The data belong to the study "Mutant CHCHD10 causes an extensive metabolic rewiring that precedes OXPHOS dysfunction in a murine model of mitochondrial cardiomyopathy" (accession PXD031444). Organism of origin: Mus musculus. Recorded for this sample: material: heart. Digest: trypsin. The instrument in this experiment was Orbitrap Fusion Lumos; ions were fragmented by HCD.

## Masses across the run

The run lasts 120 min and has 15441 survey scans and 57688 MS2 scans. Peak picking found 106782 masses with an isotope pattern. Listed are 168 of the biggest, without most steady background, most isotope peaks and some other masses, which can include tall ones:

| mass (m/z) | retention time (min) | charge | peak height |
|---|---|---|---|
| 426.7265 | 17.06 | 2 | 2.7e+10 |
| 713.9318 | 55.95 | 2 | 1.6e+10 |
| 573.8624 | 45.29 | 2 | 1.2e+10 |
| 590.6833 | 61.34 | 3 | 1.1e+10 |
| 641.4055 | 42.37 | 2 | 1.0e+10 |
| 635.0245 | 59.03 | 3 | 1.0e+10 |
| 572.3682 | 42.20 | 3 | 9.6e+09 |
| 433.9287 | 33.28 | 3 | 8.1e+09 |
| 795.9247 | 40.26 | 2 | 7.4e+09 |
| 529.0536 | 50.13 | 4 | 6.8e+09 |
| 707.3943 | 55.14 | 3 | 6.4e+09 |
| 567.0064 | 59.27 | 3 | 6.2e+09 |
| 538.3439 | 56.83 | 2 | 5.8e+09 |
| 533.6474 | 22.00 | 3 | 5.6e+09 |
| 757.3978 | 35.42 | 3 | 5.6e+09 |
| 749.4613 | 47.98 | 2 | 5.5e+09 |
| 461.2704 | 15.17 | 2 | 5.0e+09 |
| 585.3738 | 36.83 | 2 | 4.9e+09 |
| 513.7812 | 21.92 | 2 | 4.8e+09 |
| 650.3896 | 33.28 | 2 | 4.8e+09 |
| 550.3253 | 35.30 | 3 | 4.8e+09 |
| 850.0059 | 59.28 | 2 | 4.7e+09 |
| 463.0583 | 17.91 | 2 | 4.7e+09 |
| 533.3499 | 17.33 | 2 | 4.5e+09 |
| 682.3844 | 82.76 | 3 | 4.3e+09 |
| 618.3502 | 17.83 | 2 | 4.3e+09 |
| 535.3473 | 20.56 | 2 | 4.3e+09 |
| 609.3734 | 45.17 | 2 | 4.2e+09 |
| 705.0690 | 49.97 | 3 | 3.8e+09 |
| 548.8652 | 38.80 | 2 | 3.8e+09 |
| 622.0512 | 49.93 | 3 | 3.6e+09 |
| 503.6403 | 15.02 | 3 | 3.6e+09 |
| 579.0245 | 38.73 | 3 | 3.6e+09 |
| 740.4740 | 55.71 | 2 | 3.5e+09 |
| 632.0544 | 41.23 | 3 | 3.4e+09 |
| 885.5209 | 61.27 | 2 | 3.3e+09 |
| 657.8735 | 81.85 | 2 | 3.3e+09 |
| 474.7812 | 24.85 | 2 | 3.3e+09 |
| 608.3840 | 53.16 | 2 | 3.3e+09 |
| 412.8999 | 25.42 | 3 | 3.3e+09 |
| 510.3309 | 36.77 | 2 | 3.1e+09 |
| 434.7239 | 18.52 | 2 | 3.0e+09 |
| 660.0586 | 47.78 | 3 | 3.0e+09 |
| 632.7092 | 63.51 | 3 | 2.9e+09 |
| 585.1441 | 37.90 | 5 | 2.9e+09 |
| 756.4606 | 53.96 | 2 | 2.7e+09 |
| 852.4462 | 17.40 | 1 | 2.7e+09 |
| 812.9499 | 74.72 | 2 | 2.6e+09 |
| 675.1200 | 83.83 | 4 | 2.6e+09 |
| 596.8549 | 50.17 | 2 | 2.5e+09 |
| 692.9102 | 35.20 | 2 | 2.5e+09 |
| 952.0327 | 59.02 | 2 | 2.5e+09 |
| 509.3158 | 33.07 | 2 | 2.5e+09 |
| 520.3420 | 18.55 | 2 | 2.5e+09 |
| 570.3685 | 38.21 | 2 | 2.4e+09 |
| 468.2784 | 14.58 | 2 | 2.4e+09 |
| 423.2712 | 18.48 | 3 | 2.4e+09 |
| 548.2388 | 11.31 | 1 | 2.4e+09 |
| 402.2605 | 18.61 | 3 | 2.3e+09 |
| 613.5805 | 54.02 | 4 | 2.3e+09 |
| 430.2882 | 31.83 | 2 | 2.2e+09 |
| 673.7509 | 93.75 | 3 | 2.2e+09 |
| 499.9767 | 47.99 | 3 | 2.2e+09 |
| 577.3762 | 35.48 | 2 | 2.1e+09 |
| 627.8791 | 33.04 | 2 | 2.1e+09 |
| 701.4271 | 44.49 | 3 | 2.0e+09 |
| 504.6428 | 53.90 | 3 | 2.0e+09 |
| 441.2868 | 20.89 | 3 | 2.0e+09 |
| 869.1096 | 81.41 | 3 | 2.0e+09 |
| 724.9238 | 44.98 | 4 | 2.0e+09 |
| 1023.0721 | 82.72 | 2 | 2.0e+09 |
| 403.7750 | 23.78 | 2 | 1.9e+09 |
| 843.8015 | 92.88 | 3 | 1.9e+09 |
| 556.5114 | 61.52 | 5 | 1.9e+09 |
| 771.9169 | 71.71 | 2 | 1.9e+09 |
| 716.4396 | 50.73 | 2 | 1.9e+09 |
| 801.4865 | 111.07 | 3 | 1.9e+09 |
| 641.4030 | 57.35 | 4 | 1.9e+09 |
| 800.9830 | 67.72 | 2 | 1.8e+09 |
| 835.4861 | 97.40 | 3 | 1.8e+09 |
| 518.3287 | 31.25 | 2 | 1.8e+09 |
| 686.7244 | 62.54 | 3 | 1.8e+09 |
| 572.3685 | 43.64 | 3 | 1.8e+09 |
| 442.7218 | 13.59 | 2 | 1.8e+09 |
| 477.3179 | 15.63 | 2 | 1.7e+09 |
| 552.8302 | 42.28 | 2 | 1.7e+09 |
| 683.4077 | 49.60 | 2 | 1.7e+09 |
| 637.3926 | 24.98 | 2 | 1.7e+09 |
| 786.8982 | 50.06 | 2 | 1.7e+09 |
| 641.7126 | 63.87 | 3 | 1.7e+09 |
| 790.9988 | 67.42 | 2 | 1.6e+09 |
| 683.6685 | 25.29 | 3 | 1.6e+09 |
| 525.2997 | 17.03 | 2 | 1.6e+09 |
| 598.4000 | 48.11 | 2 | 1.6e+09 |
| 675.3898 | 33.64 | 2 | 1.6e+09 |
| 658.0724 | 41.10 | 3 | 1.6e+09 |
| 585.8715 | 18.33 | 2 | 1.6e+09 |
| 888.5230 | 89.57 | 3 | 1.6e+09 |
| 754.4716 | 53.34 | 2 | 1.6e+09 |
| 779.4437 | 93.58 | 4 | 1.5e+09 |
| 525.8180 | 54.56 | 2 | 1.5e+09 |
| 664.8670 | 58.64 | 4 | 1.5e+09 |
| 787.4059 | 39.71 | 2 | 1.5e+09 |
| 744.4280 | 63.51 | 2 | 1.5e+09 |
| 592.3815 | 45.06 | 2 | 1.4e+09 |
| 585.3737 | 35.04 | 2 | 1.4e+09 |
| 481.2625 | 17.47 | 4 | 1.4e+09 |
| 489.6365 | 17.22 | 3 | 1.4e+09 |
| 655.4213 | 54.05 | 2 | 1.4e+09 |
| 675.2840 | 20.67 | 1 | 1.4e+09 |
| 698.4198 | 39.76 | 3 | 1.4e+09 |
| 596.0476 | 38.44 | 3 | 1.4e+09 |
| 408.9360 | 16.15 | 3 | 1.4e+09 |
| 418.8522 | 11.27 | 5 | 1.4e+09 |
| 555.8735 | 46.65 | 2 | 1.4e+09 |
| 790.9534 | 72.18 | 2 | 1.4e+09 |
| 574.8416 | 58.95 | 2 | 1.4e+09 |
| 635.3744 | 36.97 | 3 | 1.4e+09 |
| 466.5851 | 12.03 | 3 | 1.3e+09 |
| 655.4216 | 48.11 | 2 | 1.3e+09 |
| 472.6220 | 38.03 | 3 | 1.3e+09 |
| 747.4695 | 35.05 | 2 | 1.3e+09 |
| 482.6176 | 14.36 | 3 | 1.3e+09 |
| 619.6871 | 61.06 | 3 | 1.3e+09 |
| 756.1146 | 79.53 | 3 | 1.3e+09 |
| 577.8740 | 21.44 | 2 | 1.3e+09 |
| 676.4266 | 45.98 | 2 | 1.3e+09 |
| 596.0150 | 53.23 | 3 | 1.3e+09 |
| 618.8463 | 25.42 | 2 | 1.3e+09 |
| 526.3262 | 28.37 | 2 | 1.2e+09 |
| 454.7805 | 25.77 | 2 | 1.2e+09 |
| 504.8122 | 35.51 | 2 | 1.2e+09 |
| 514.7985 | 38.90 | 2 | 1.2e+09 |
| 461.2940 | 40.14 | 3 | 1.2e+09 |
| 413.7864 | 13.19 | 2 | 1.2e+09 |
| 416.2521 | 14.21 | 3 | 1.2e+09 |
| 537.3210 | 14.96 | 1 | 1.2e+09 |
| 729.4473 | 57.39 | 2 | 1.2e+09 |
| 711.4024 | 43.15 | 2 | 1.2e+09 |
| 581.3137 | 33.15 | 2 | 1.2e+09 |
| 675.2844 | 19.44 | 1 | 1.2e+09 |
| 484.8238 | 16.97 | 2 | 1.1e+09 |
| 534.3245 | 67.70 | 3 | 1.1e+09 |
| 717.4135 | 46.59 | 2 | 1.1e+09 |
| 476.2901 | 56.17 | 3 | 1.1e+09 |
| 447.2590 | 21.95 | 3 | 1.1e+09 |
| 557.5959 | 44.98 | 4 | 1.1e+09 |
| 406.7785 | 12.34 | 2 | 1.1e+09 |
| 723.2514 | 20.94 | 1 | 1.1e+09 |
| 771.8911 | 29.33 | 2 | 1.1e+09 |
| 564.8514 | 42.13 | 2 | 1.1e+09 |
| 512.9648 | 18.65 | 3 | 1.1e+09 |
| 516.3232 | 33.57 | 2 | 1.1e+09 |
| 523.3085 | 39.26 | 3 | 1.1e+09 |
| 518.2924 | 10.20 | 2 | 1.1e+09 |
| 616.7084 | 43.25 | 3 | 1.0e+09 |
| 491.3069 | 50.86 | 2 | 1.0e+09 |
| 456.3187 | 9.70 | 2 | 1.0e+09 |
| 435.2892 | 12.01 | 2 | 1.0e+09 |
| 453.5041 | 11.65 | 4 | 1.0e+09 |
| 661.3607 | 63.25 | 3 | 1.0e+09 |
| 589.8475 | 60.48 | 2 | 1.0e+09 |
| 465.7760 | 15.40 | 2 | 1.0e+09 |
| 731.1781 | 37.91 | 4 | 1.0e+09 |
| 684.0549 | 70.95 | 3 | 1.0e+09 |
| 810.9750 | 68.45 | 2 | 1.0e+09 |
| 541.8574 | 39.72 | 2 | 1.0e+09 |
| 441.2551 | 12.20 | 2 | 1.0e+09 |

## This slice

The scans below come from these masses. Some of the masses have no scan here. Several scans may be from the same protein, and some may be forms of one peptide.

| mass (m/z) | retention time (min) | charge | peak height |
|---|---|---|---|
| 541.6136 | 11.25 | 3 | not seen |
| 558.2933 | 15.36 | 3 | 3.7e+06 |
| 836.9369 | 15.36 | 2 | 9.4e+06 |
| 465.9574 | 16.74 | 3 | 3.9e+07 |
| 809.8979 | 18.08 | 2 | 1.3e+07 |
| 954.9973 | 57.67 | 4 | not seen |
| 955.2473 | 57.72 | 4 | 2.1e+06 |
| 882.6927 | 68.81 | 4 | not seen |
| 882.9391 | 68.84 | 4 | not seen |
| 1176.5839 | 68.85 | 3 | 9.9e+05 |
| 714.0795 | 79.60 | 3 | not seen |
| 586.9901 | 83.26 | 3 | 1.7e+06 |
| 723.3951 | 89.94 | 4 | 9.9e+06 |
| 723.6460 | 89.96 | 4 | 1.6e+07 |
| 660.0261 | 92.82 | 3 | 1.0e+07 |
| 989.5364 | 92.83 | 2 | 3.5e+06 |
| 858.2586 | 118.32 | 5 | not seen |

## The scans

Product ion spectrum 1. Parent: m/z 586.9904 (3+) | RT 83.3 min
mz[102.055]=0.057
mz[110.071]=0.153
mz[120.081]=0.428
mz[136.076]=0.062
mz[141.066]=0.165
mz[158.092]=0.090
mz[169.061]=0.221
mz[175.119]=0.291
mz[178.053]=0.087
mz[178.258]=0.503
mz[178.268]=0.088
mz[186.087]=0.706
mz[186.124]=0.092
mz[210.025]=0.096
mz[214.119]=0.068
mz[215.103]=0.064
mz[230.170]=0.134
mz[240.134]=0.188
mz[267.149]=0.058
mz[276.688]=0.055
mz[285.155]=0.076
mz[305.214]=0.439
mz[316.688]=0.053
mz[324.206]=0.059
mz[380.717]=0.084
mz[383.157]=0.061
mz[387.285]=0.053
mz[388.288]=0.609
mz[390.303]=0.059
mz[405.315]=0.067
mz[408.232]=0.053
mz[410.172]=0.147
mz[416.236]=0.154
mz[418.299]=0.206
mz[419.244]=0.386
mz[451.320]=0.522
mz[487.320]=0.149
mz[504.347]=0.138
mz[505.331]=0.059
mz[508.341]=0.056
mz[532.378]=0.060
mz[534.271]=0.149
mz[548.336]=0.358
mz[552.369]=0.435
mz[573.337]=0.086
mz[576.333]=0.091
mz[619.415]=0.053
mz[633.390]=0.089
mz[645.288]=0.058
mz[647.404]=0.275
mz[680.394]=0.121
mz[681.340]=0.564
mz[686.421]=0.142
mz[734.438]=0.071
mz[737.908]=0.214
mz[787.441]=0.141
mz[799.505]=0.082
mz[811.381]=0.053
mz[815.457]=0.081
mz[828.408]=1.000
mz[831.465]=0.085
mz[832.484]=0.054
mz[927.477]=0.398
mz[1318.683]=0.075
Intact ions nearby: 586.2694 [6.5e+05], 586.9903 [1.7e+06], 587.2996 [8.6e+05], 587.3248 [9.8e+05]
Candidates, best first:
* ANVDK[TMTpro]VFFDLMR - 0.99
Protein: Ras-related protein Ral-A (Rala, P63321) (or a close relative)
Ion assignments: 828.408: y6; 186.087: b2; 681.340: y5; 305.214: whole tag; 120.081: imm. F; 927.477: y7; 419.244: y3; 548.336: internal DK[TMTpro]; 175.119: y1; 647.404: internal VDK[TMTpro]; 169.061: b2-NH3; 737.908: y9 2+; 534.271: y4; 410.172: internal FFD; 787.441: y10 2+; 680.394: y8 2+; 186.124: internal NV-CO; 158.092: a2; 815.457: b5-NH3; 285.155: b3; 214.119: internal NV; 215.103: internal VD; 383.157: b4-NH3; 532.378: internal K[TMTpro]V; 832.484: b5; 408.232: b5-NH3 2+; 811.381: y6-NH3

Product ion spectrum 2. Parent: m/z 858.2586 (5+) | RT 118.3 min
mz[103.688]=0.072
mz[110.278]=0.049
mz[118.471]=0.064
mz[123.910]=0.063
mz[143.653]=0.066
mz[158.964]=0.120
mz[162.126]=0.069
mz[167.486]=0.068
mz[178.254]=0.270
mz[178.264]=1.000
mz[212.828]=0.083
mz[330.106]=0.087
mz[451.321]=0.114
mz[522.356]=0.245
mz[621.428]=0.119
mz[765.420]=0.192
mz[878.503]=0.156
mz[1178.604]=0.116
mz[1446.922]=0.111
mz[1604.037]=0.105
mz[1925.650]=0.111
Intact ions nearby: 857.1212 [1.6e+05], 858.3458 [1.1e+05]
Candidates, best first: unidentified

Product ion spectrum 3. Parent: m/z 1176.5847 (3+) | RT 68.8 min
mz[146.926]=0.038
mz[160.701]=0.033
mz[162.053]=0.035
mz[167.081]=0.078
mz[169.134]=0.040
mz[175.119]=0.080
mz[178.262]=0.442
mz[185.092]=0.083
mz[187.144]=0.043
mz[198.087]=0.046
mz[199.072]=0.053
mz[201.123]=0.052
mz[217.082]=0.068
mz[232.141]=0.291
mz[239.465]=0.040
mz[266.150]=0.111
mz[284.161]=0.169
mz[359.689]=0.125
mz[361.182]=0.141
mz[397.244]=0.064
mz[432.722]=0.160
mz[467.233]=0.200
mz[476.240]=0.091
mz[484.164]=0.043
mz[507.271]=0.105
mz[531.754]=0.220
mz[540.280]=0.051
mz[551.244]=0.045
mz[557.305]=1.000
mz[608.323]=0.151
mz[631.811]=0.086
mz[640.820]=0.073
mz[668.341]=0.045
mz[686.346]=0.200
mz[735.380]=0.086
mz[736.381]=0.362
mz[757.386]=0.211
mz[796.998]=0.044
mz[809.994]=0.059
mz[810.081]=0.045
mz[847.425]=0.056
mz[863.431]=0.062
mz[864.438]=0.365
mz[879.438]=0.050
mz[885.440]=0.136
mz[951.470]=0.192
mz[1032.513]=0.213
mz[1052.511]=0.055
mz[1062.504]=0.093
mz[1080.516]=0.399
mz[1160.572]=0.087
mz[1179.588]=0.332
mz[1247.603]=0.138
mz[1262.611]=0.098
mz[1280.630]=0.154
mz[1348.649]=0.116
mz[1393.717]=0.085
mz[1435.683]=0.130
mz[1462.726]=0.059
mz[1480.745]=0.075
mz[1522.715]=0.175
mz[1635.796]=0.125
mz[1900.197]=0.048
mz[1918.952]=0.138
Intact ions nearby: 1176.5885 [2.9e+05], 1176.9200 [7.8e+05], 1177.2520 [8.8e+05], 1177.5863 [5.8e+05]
Candidates, best first:
* [TMTpro]-SDTQQSEVTLSEPSVLSSTSQFQAEPVEGR - 0.99
Protein: Isoform 3 of Ankyrin-2 (Ank2, Q8C8R3-3) (or a close relative)
Ion assignments: 557.305: y5; 1080.516: b7; 864.438: b5; 736.381: b4; 1179.588: b8; 232.141: y2; 1032.513: y9; 757.386: y7; 686.346: y6; 951.470: b6; 1522.715: y14; 284.161: internal PSV; 1280.630: b9; 608.323: b3; 361.182: y3; 1918.952: y18; 1247.603: y11; 885.440: y8; 1435.683: y13; 1635.796: y15; 1348.649: y12; 266.150: internal PSV-H2O; 507.271: b2; 1262.611: b9-H2O; 1062.504: b7-H2O; 1160.572: y10; 1393.717: b10; 185.092: internal PS; 175.119: y1; 167.081: internal PS-H2O; 1480.745: b11; 217.082: internal DT; 397.244: internal PSVL; 1462.726: b11-H2O; 199.072: internal DT-H2O; 201.123: internal VT; 540.280: y5-NH3; 668.341: y6-H2O

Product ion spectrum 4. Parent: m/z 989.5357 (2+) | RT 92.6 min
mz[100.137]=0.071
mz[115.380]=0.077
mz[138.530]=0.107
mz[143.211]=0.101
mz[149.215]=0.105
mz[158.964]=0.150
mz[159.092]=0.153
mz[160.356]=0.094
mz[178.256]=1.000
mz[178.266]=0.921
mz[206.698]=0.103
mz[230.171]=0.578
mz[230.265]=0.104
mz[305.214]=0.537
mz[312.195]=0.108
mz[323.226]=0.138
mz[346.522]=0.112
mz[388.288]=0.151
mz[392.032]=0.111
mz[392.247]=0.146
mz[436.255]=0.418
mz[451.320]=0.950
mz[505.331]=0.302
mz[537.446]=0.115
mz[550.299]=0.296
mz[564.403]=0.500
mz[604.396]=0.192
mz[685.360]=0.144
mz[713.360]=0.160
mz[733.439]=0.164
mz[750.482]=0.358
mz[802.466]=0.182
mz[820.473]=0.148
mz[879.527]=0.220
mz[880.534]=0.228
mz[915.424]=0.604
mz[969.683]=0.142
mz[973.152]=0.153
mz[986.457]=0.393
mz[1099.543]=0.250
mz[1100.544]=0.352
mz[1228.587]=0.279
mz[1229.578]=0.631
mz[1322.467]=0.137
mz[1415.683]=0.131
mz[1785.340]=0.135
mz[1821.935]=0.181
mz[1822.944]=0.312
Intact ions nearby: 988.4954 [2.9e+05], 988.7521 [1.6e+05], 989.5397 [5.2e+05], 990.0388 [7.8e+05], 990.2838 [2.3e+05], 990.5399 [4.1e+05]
Candidates, best first:
* [TMTpro]-MNYSDAIEWLK[TMTpro] - 0.99
Protein: Asparagine--tRNA ligase, cytoplasmic (Nars1, Q8BP47)
Ion assignments: 451.320: y1; 915.424: b5; 305.214: whole tag; 564.403: y2; 436.255: b1; 986.457: b6; 750.482: y3; 550.299: b2; 1228.587: b8; 1099.543: b7; 880.534: y4 isotope; 879.527: y4; 713.360: b3; 159.092: imm. W; 685.360: a3

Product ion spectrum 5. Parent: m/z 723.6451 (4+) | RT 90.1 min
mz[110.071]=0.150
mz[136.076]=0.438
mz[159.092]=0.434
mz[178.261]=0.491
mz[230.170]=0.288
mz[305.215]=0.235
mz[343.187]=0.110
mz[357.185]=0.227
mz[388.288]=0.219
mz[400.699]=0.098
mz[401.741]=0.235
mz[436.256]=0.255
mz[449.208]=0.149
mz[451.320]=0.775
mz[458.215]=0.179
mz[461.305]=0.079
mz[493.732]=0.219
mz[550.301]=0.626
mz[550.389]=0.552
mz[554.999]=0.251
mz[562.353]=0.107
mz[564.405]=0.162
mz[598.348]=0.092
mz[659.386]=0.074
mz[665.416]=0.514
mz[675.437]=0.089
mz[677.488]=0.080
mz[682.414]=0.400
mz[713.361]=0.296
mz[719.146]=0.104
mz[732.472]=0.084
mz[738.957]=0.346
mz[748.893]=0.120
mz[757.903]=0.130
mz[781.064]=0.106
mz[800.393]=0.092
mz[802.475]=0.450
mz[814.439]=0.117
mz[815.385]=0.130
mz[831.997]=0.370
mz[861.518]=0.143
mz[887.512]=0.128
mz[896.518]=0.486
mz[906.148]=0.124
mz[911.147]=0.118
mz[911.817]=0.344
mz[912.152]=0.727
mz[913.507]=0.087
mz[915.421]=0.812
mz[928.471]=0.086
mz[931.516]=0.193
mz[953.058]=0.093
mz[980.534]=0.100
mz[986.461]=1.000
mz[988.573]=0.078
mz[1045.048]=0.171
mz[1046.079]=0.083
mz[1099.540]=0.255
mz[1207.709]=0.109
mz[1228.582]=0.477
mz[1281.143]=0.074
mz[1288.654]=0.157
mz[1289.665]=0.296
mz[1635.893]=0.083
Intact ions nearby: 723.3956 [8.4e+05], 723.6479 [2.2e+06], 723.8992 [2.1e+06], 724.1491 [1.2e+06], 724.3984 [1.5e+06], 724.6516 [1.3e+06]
Candidates, best first:
* [TMTpro]-MNYSDAIEWLK[TMTpro]EHDVK[TMTpro] with an M+1 precursor - 0.99
Protein: Asparagine--tRNA ligase, cytoplasmic (Nars1, Q8BP47)
Ion assignments: 986.461: b6; 915.421: b5; 451.320: y1; 550.301: b2; 550.389: y2; 665.416: y3; 896.518: y9 2+; 1228.582: b8; 802.475: y4; 136.076: imm. Y; 159.092: imm. W; 682.414: y6 2+; 831.997: y8 2+; 738.957: y7 2+; 713.361: b3; 1099.540: b7; 436.256: b1; 554.999: y8 3+; 305.215: whole tag; 401.741: y4 2+; 931.516: y5; 1045.048: b12 2+; 110.071: imm. H; 861.518: internal EWLK[TMTpro]; 887.512: y9-H2O 2+; 814.439: internal K[TMTpro]EHD; 562.353: internal K[TMTpro]E; 781.064: b14 3+; 719.146: parent-NH3 4+; 980.534: b11 2+; 953.058: y10 2+; 800.393: b4; 675.437: internal LK[TMTpro]E; 913.507: y5-H2O; 732.472: internal WLK[TMTpro]; 988.573: y11 2+; 659.386: y11 3+

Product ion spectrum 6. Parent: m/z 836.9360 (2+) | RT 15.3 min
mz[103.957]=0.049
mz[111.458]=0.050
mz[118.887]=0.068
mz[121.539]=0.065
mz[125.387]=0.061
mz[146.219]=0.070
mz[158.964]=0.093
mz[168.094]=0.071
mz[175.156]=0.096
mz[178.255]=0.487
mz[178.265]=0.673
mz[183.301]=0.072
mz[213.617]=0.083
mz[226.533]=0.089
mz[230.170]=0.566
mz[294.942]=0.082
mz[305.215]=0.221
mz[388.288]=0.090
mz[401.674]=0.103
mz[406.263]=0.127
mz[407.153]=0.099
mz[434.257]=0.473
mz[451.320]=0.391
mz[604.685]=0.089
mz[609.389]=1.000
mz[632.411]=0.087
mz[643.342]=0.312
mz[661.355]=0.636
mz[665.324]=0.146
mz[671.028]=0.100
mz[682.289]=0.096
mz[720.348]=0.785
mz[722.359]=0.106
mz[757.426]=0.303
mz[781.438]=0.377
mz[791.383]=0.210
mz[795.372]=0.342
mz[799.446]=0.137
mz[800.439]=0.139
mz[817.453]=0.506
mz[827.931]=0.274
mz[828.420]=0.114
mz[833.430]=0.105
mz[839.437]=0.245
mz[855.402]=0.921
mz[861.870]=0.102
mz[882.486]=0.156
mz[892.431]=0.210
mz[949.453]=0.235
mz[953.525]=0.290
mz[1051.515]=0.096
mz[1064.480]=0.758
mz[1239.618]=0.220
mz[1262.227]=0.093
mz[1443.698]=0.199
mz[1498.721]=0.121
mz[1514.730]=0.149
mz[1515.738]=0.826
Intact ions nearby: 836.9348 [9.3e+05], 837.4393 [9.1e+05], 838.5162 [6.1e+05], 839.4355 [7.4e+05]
Candidates, best first:
* [TMTpro]-EGNDATGDGTK[TMTpro] - 0.99
Protein: Asparagine--tRNA ligase, cytoplasmic (Nars1, Q8BP47)
Ion assignments: 609.389: y3; 720.348: b4; 1064.480: b8; 434.257: b1; 451.320: y1; 781.438: y5; 953.525: y7; 827.931: parent-H2O 2+; 949.453: b7; 305.215: whole tag; 1239.618: y10; 791.383: b5; 892.431: b6; 882.486: y6; 406.263: a1; 828.420: parent-NH3 2+; 1051.515: y8-NH3

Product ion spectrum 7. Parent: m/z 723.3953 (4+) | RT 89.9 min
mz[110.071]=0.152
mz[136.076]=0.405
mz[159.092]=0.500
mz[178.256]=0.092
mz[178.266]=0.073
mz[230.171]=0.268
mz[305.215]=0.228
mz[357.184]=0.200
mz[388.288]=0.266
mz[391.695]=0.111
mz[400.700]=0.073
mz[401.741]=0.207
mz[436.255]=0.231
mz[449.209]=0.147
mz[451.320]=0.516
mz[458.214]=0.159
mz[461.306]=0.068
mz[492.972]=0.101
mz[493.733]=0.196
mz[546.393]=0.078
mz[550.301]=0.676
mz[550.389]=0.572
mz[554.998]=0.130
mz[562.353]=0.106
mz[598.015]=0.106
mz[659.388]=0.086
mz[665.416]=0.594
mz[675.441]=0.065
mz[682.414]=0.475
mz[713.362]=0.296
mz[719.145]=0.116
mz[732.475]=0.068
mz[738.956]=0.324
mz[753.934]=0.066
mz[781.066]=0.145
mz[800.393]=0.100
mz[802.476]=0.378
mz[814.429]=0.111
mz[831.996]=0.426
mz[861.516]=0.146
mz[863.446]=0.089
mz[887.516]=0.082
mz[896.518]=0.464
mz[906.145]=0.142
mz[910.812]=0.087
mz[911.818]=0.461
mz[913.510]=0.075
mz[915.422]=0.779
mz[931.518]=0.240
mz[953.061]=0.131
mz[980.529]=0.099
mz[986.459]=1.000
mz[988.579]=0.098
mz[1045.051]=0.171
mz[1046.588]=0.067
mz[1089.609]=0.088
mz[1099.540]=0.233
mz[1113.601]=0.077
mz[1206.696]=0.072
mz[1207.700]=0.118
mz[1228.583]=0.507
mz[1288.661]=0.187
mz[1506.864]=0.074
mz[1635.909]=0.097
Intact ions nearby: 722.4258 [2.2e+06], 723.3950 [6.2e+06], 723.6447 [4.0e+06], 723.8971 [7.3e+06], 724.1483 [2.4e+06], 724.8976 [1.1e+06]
Relative to scan 4, this peptide measures about 912.50 Da heavier. Shared peaks include scan 4's b1, b2, b3, b5, b6, b7, b8 and y1.
Candidates, best first:
* [TMTpro]-MNYSDAIEWLK[TMTpro]EHDVK[TMTpro] - 0.99
Protein: Asparagine--tRNA ligase, cytoplasmic (Nars1, Q8BP47)
Ion assignments: 986.459: b6; 915.422: b5; 550.301: b2; 665.416: y3; 550.389: y2; 451.320: y1; 1228.583: b8; 159.092: imm. W; 682.414: y6 2+; 896.518: y9 2+; 831.996: y8 2+; 136.076: imm. Y; 802.476: y4; 738.956: y7 2+; 713.362: b3; 931.518: y5; 1099.540: b7; 436.255: b1; 305.215: whole tag; 401.741: y4 2+; 1045.051: b12 2+; 110.071: imm. H; 861.516: internal EWLK[TMTpro]; 781.066: b14 3+; 953.061: y10 2+; 554.998: y8 3+; 719.145: parent-NH3 4+; 562.353: internal K[TMTpro]E; 598.015: y9 3+; 492.972: y7 3+; 800.393: b4; 980.529: b11 2+; 988.579: y11 2+; 1089.609: y13 2+; 659.388: y11 3+; 887.516: y9-H2O 2+; 546.393: internal LK[TMTpro]; 913.510: y5-H2O; 732.475: internal WLK[TMTpro]; 675.441: internal LK[TMTpro]E

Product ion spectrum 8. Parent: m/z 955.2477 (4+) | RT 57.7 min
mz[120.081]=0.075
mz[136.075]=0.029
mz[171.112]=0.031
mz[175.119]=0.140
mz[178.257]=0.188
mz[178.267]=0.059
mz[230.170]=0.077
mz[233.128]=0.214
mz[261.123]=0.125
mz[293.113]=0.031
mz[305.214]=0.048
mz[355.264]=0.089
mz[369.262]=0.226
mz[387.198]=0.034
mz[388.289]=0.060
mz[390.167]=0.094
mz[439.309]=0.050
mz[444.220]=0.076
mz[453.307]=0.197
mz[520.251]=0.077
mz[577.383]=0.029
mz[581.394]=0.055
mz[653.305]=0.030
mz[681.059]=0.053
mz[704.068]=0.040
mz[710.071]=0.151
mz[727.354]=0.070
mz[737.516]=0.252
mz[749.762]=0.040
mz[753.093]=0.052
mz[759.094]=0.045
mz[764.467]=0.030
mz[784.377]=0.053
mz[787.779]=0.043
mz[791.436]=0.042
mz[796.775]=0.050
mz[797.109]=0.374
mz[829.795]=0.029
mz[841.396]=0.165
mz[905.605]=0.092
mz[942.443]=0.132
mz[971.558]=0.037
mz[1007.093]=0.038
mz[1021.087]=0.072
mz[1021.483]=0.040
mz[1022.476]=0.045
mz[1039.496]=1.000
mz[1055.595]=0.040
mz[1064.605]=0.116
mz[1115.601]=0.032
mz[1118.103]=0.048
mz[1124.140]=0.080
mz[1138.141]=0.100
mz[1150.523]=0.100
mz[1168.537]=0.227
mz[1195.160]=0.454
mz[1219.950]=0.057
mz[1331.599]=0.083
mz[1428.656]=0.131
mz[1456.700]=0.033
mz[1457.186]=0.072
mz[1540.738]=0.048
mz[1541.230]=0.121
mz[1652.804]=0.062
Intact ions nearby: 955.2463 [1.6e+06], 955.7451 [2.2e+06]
Candidates, best first:
* [TMTpro]-K[TMTpro]PAPPQGSRPESTVSFNPYEPTGGPWGPDR with an M+1 precursor - 0.99
Protein: Tyrosine-protein kinase SYK (Syk, P48025)
Ion assignments: 1039.496: y10; 1195.160: b17 2+; 797.109: b17 3+; 737.516: b1; 1168.537: y11; 369.262: b1 2+; 233.128: internal PY-CO; 453.307: b3 2+; 841.396: y8; 710.071: b15 3+; 175.119: y1; 942.443: y9; 1428.656: y13; 261.123: internal PY; 1541.230: y29 2+ isotope; 1064.605: b15 2+; 1150.523: y11-H2O; 1138.141: b16 2+; 390.167: internal PYE; 905.605: b3; 1331.599: y12; 520.251: y10 2+; 444.220: y4; 120.081: imm. F; 1021.087: b14 2+; 727.354: y6; 784.377: y7; 681.059: b14 3+; 305.214: whole tag; 1540.738: y29 2+; 759.094: b16 3+; 1022.476: y10-NH3; 1055.595: b15-H2O 2+; 1021.483: y10-H2O; 971.558: b13 2+; 387.198: y3; 293.113: internal YE; 764.467: b9 2+; 136.075: imm. Y

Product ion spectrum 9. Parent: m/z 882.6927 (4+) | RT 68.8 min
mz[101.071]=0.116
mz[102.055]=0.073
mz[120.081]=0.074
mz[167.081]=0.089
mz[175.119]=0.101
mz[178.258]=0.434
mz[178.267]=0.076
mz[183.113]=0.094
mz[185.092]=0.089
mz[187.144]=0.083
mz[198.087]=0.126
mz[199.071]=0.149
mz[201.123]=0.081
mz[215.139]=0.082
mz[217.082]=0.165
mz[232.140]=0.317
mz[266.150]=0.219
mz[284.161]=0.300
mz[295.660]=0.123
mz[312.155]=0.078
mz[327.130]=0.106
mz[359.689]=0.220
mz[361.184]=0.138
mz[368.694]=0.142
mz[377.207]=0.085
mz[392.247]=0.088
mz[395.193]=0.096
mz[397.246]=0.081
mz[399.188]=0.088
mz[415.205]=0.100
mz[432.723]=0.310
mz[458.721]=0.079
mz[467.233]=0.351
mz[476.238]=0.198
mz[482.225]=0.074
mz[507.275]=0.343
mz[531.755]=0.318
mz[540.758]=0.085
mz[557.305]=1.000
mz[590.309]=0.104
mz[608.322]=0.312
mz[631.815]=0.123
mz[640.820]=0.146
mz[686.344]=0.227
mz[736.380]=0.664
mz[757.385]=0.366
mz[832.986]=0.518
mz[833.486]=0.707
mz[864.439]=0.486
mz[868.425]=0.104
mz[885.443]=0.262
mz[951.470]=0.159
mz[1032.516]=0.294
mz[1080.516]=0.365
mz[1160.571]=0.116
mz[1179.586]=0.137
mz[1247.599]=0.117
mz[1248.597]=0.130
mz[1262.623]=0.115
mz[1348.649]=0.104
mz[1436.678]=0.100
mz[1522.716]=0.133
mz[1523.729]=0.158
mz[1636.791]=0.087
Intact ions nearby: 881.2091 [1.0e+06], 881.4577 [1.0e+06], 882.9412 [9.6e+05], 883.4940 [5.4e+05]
The same neutral mass as scan 3, at another charge and at about the same time. Recurring here: that scan's y6, y7, y8, y9, y10, y11, y12 and y14.
Candidates, best first:
* [TMTpro]-SDTQQSEVTLSEPSVLSSTSQFQAEPVEGR - 0.99
Protein: Isoform 3 of Ankyrin-2 (Ank2, Q8C8R3-3) (or a close relative)
Ion assignments: 557.305: y5; 736.380: b4; 864.439: b5; 757.385: y7; 1080.516: b7; 507.275: b2; 232.140: y2; 608.322: b3; 284.161: internal PSV; 1032.516: y9; 885.443: y8; 686.344: y6; 266.150: internal PSV-H2O; 217.082: internal DT; 951.470: b6; 1523.729: y14 isotope; 199.071: internal DT-H2O; 361.184: y3; 1179.586: b8; 1522.716: y14; 1248.597: y11 isotope; 1247.599: y11; 101.071: imm. Q; 1160.571: y10; 1262.623: b9-H2O; 868.425: y8-NH3; 1348.649: y12; 590.309: b3-H2O; 175.119: y1; 183.113: internal VT-H2O; 185.092: internal PS; 167.081: internal PS-H2O; 392.247: b1; 187.144: internal TL-CO; 215.139: internal TL; 201.123: internal VT; 397.246: internal PSVL; 120.081: imm. F; 102.055: imm. E

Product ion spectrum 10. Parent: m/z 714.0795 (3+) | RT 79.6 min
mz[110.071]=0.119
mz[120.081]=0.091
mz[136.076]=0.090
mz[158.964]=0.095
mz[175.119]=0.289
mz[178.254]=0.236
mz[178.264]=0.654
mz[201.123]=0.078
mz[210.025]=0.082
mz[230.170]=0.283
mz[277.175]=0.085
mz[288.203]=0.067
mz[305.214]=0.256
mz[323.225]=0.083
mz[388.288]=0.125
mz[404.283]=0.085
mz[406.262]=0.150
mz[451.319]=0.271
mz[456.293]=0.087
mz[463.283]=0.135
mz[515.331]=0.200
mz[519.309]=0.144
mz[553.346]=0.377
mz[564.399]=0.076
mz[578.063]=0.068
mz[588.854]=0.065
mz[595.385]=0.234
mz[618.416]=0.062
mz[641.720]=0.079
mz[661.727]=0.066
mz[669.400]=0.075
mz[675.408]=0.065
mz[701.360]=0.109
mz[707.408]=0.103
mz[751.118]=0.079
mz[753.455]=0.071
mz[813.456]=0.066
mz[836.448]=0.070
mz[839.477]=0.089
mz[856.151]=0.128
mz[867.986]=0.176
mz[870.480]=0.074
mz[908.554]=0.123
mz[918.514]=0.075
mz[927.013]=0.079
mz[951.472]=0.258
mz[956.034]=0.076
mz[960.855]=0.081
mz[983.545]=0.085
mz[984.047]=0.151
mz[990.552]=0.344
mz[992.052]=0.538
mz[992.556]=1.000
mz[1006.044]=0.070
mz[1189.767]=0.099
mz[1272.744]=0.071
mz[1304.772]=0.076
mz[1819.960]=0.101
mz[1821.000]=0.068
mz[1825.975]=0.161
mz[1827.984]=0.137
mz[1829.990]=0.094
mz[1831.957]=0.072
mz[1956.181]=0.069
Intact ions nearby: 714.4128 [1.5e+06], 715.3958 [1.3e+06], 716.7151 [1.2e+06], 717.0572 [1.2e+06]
Candidates, best first:
* [TMTpro]-TGPFEDLK[TMTpro]ENLIR - 0.99
Protein: Tyrosine-protein kinase SYK (Syk, P48025)
Ion assignments: 175.119: y1; 951.472: b6; 305.214: whole tag; 595.385: y7 2+; 515.331: y4; 867.986: y12 2+; 984.047: b12 2+ isotope; 406.262: b1; 463.283: b2; 707.408: b4; 1189.767: y7; 120.081: imm. F; 839.477: y11 2+; 983.545: b12 2+; 927.013: b11 2+; 1304.772: y8; 918.514: b11-NH3 2+; 870.480: b10 2+; 836.448: b5; 288.203: y2; 813.456: b9 2+

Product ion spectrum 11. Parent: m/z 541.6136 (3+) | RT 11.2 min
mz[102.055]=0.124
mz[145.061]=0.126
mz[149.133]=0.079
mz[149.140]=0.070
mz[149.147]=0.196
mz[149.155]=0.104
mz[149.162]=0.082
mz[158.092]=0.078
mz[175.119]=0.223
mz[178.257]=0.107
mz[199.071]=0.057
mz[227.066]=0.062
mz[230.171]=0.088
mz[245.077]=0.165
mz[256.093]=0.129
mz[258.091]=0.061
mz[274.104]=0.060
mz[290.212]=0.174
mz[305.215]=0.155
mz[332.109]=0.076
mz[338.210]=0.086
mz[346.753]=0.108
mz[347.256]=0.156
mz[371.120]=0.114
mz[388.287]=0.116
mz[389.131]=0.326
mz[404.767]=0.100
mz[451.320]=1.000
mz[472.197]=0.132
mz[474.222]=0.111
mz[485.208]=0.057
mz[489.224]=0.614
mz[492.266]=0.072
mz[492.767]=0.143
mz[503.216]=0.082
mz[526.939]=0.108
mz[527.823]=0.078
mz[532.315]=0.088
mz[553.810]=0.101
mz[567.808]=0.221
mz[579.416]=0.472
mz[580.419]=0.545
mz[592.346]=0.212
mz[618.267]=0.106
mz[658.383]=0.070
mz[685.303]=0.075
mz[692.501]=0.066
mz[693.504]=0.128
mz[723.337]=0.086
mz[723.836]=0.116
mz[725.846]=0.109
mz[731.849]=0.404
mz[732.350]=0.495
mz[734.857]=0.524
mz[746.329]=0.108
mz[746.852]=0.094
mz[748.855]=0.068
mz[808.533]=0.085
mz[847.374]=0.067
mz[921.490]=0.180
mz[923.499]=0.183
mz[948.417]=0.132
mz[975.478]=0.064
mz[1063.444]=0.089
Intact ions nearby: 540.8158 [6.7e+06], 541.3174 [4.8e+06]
Candidates, best first:
* [TMTpro]-VRDTTQEPC[Carbamidomethyl]GR - 0.99
Protein: Ankyrin-2 (Ank2, Q8C8R3)
Ion assignments: 489.224: y4; 175.119: y1; 567.808: b7 2+; 305.215: whole tag; 472.197: y4-NH3; 948.417: y8; 102.055: imm. E; 746.329: y6; 618.267: y5; 1063.444: y9; 338.210: b3 2+; 158.092: y1-NH3; 658.383: b3-NH3; 847.374: y7

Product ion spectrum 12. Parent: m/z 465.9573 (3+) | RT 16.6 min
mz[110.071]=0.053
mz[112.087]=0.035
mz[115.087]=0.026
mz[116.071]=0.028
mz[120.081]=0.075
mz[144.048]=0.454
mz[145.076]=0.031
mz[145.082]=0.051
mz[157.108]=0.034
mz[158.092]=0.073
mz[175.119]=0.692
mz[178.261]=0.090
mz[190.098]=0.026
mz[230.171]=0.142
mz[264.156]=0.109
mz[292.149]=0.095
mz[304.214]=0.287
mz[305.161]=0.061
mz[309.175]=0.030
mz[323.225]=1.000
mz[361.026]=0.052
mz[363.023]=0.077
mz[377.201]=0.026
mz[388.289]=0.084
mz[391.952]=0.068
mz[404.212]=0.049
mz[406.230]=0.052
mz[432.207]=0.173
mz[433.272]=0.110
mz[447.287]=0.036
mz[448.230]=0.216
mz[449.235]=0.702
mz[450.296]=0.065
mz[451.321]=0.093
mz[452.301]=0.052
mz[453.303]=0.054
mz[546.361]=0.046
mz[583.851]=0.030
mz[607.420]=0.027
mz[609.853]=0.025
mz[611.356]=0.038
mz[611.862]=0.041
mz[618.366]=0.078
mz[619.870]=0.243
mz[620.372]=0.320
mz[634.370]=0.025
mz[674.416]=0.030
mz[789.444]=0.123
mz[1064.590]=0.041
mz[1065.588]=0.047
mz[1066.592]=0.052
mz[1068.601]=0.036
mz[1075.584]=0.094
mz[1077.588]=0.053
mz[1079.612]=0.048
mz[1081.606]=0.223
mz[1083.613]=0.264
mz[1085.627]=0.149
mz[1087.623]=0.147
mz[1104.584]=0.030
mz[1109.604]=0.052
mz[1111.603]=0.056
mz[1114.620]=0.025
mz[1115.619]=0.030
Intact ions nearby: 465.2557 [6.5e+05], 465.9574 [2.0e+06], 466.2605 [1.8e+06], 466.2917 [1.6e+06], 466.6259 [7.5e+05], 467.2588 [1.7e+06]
Candidates, best first: unidentified

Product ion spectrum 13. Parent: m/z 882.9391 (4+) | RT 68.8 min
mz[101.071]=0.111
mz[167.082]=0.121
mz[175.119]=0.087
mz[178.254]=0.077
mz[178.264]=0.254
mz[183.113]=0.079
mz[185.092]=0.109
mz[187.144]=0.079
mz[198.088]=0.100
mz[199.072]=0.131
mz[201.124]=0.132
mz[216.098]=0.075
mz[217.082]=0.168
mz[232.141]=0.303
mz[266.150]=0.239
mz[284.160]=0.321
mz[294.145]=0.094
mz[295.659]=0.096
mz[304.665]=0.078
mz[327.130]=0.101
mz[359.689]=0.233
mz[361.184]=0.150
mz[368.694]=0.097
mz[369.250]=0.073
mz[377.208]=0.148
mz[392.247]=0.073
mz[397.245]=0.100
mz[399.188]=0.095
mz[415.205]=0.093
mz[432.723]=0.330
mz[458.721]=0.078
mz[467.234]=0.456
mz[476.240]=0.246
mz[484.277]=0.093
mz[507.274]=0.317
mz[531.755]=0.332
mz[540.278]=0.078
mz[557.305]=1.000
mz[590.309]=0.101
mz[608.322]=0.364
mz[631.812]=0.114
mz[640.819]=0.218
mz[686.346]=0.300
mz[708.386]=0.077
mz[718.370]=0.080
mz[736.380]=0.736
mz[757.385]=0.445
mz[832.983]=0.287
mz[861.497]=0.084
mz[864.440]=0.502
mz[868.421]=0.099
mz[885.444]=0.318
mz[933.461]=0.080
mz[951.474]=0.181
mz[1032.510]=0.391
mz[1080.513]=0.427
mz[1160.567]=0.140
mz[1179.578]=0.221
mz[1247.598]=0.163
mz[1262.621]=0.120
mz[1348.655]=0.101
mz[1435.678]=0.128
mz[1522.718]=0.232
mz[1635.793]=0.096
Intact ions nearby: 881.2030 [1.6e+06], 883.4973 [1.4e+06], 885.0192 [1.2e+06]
Candidates, best first:
* [TMTpro]-SDTQQSEVTLSEPSVLSSTSQFQAEPVEGR with an M+1 precursor - 0.99
Protein: Isoform 3 of Ankyrin-2 (Ank2, Q8C8R3-3) (or a close relative)
Ion assignments: 557.305: y5; 736.380: b4; 864.440: b5; 757.385: y7; 1080.513: b7; 1032.510: y9; 608.322: b3; 284.160: internal PSV; 885.444: y8; 507.274: b2; 232.141: y2; 686.346: y6; 266.150: internal PSV-H2O; 1522.718: y14; 1179.578: b8; 951.474: b6; 217.082: internal DT; 1247.598: y11; 361.184: y3; 1160.567: y10; 201.124: internal VT; 199.072: internal DT-H2O; 1435.678: y13; 167.082: internal PS-H2O; 1262.621: b9-H2O; 101.071: imm. Q; 185.092: internal PS; 1348.655: y12; 590.309: b3-H2O; 198.088: internal QS-H2O; 397.245: internal PSVL; 868.421: y8-NH3; 1635.793: y15; 484.277: internal PSVLS; 175.119: y1; 718.370: b4-H2O; 933.461: b6-H2O; 183.113: internal VT-H2O; 540.278: y5-NH3; 708.386: a4; 216.098: internal QS; 392.247: b1

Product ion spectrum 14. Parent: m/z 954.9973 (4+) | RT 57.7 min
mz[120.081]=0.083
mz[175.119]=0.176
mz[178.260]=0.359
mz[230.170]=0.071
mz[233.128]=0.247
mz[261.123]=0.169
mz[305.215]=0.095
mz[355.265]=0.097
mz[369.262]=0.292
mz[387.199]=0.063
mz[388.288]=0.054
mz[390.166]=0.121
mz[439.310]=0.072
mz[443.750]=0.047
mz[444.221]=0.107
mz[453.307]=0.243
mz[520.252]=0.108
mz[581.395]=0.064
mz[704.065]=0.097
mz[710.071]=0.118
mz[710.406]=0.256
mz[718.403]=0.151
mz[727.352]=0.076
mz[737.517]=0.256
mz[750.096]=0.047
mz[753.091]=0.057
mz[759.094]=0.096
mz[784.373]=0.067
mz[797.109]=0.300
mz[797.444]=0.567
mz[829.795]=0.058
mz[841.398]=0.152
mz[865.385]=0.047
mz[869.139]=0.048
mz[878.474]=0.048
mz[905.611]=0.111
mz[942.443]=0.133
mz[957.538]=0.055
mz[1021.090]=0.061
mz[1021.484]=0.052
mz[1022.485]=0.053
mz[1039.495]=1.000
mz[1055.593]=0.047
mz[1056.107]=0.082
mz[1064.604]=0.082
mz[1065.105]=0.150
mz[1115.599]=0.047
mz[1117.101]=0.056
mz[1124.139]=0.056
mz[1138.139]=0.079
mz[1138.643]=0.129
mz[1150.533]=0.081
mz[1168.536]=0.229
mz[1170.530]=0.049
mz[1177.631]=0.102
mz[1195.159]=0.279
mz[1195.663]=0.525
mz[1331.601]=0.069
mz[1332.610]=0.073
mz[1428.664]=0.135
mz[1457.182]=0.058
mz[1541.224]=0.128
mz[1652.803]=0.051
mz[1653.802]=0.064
Candidates, best first:
* [TMTpro]-K[TMTpro]PAPPQGSRPESTVSFNPYEPTGGPWGPDR - 0.99
Protein: Tyrosine-protein kinase SYK (Syk, P48025)
Ion assignments: 1039.495: y10; 797.444: b17 3+ isotope; 1195.663: b17 2+ isotope; 797.109: b17 3+; 369.262: b1 2+; 1195.159: b17 2+; 710.406: b15 3+ isotope; 737.517: b1; 233.128: internal PY-CO; 453.307: b3 2+; 1168.536: y11; 175.119: y1; 261.123: internal PY; 841.398: y8; 1065.105: b15 2+ isotope; 1428.664: y13; 942.443: y9; 1138.643: b16 2+ isotope; 390.166: internal PYE; 710.071: b15 3+; 905.611: b3; 520.252: y10 2+; 444.221: y4; 759.094: b16 3+; 305.215: whole tag; 120.081: imm. F; 1064.604: b15 2+; 1150.533: y11-H2O; 1138.139: b16 2+; 727.352: y6; 1332.610: y12 isotope; 1331.601: y12; 784.373: y7; 387.199: y3; 1021.090: b14 2+; 1022.485: y10-H2O isotope; 1021.484: y10-H2O; 1055.593: b15-H2O 2+

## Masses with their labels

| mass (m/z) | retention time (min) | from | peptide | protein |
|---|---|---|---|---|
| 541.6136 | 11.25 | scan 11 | [TMTpro]-VRDTTQEPC[Carbamidomethyl]GR | Ank2 |
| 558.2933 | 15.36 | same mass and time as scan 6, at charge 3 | [TMTpro]-EGNDATGDGTK[TMTpro] | Nars1 |
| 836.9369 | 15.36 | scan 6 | [TMTpro]-EGNDATGDGTK[TMTpro] | Nars1 |
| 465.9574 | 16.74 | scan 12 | unknown | - |
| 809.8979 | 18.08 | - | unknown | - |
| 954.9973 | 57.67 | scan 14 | [TMTpro]-K[TMTpro]PAPPQGSRPESTVSFNPYEPTGGPWGPDR | Syk |
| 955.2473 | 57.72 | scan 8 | [TMTpro]-K[TMTpro]PAPPQGSRPESTVSFNPYEPTGGPWGPDR with an M+1 precursor | Syk |
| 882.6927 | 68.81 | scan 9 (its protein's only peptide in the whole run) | [TMTpro]-SDTQQSEVTLSEPSVLSSTSQFQAEPVEGR | Ank2 (or a close relative) (rests on one peptide) |
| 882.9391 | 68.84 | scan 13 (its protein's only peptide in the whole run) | [TMTpro]-SDTQQSEVTLSEPSVLSSTSQFQAEPVEGR with an M+1 precursor | Ank2 (or a close relative) (rests on one peptide) |
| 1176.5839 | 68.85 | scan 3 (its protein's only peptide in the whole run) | [TMTpro]-SDTQQSEVTLSEPSVLSSTSQFQAEPVEGR | Ank2 (or a close relative) (rests on one peptide) |
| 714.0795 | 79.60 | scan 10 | [TMTpro]-TGPFEDLK[TMTpro]ENLIR | Syk |
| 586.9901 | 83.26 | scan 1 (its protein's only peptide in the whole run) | ANVDK[TMTpro]VFFDLMR | Rala (or a close relative) (rests on one peptide) |
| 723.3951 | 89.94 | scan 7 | [TMTpro]-MNYSDAIEWLK[TMTpro]EHDVK[TMTpro] | Nars1 |
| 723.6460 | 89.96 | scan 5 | [TMTpro]-MNYSDAIEWLK[TMTpro]EHDVK[TMTpro] with an M+1 precursor | Nars1 |
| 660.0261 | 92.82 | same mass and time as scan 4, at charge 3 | [TMTpro]-MNYSDAIEWLK[TMTpro] | Nars1 |
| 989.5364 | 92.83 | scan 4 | [TMTpro]-MNYSDAIEWLK[TMTpro] | Nars1 |
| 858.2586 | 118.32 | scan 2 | unknown | - |

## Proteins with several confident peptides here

- Scans 4, 5, 6 and 7: 3 peptides of Asparagine--tRNA ligase, cytoplasmic (Nars1, Q8BP47). These scans cover residues 23-33 and 402-417 of its 559 residues.
- Scans 8, 10 and 14: 2 peptides of Tyrosine-protein kinase SYK (Syk, P48025). These scans cover residues 116-128 and 299-328 of its 629 residues.